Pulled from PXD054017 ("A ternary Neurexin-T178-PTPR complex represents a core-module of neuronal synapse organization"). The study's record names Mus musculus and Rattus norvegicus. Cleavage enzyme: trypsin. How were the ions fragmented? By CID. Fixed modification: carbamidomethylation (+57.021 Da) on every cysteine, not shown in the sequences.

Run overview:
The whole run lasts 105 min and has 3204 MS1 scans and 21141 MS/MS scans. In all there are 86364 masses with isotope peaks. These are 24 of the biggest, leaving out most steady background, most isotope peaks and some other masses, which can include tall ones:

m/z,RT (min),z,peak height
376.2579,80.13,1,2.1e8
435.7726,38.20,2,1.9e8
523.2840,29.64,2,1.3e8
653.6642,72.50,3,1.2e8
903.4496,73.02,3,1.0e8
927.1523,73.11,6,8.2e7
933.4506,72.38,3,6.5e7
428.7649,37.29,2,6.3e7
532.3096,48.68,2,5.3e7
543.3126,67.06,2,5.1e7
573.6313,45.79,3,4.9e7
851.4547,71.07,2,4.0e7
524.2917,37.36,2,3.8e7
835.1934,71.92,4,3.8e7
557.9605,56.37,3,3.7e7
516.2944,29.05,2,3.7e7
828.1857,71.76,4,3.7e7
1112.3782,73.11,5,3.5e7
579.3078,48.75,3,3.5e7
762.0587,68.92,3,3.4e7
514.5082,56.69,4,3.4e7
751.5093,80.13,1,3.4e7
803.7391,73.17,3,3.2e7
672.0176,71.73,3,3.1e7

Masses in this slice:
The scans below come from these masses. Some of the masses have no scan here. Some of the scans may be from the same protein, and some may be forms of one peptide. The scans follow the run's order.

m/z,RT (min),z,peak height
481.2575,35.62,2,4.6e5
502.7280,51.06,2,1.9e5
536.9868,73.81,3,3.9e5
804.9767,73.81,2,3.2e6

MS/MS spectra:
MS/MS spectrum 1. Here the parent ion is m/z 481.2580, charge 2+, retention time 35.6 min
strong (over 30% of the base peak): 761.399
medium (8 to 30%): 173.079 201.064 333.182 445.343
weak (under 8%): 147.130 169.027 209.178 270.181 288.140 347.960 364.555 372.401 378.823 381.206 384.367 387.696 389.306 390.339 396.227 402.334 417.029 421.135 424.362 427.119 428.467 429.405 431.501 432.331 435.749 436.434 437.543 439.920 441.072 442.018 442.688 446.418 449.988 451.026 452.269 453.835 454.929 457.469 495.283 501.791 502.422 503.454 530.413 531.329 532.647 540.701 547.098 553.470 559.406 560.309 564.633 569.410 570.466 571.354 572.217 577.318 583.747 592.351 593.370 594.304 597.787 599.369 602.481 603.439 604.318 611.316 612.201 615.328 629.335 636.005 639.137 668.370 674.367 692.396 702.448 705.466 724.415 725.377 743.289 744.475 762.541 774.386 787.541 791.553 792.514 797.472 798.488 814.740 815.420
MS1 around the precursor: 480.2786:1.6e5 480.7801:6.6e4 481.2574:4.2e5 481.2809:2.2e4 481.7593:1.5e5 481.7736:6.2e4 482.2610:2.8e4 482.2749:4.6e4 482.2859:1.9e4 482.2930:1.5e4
Best hit: SISNQVWK
P(correct): 0.98
Identified fragments:
* 333.182 = y2
* 381.206 = y6++
* 560.309 = y4
* 611.316 = b6-H2O
* 629.335 = b6
* 674.367 = y5
* 761.399 = y6
* 815.420 = b7

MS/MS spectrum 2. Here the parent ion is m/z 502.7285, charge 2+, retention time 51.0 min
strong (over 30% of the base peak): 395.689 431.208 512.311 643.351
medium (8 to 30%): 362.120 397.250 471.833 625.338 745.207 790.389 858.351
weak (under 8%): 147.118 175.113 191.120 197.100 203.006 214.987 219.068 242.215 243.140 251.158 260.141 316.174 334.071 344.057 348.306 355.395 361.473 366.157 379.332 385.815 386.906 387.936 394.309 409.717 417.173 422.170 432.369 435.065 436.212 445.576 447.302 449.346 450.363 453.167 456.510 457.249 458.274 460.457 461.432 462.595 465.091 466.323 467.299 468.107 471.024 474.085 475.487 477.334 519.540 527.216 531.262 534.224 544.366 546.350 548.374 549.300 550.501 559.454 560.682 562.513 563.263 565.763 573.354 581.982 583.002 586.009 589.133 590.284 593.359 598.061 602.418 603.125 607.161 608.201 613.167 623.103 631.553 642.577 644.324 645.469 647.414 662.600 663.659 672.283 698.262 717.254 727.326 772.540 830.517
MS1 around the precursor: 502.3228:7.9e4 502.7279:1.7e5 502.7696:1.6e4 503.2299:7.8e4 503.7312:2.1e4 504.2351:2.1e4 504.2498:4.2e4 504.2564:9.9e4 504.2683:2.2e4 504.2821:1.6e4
Best hit: [+27.9949]-DAFMDHLK
P(correct): 0.85
Identified fragments:
* 147.118 = y1
* 395.689 = y6++
* 397.250 = y3
* 431.208 = y7++
* 608.201 = b5
* 625.338 = y5-H2O
* 790.389 = y6
* 858.351 = b7

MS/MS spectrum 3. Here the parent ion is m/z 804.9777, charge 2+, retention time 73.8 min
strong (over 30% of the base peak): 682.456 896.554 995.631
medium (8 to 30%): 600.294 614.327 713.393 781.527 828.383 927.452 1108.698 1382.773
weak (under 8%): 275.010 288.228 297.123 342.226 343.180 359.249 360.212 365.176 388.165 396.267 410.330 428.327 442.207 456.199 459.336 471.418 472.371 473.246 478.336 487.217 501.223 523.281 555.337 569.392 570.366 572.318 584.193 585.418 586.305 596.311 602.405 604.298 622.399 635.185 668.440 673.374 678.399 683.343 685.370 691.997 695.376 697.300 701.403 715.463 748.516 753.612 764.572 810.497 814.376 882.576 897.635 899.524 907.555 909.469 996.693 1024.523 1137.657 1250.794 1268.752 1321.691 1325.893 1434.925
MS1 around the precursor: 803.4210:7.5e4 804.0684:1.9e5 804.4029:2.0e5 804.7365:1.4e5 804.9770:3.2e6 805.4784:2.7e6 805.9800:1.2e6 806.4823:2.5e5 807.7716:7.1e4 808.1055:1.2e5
Best hit: LLGGCLVDVPLLALR
P(correct): 0.99
Identified fragments:
* 342.226 = y3-NH3
* 359.249 = y3
* 388.165 = int LGGC
* 585.418 = y5
* 596.311 = b6-H2O
* 614.327 = b6
* 682.456 = y6
* 695.376 = b7-H2O
* 713.393 = b7
* 781.527 = y7
* 896.554 = y8
* 909.469 = b9-H2O
* 995.631 = y9
* 1024.523 = b10
* 1108.698 = y10
* 1137.657 = b11
* 1268.752 = y11
* 1382.773 = y13

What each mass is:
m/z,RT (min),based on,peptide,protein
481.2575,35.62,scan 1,SISNQVWK,Trpm3 (or a close relative)
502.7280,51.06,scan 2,[+27.9949]-DAFMDHLK,Srcin1
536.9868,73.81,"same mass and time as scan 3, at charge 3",LLGGCLVDVPLLALR,Tmem121b
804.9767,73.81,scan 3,LLGGCLVDVPLLALR,Tmem121b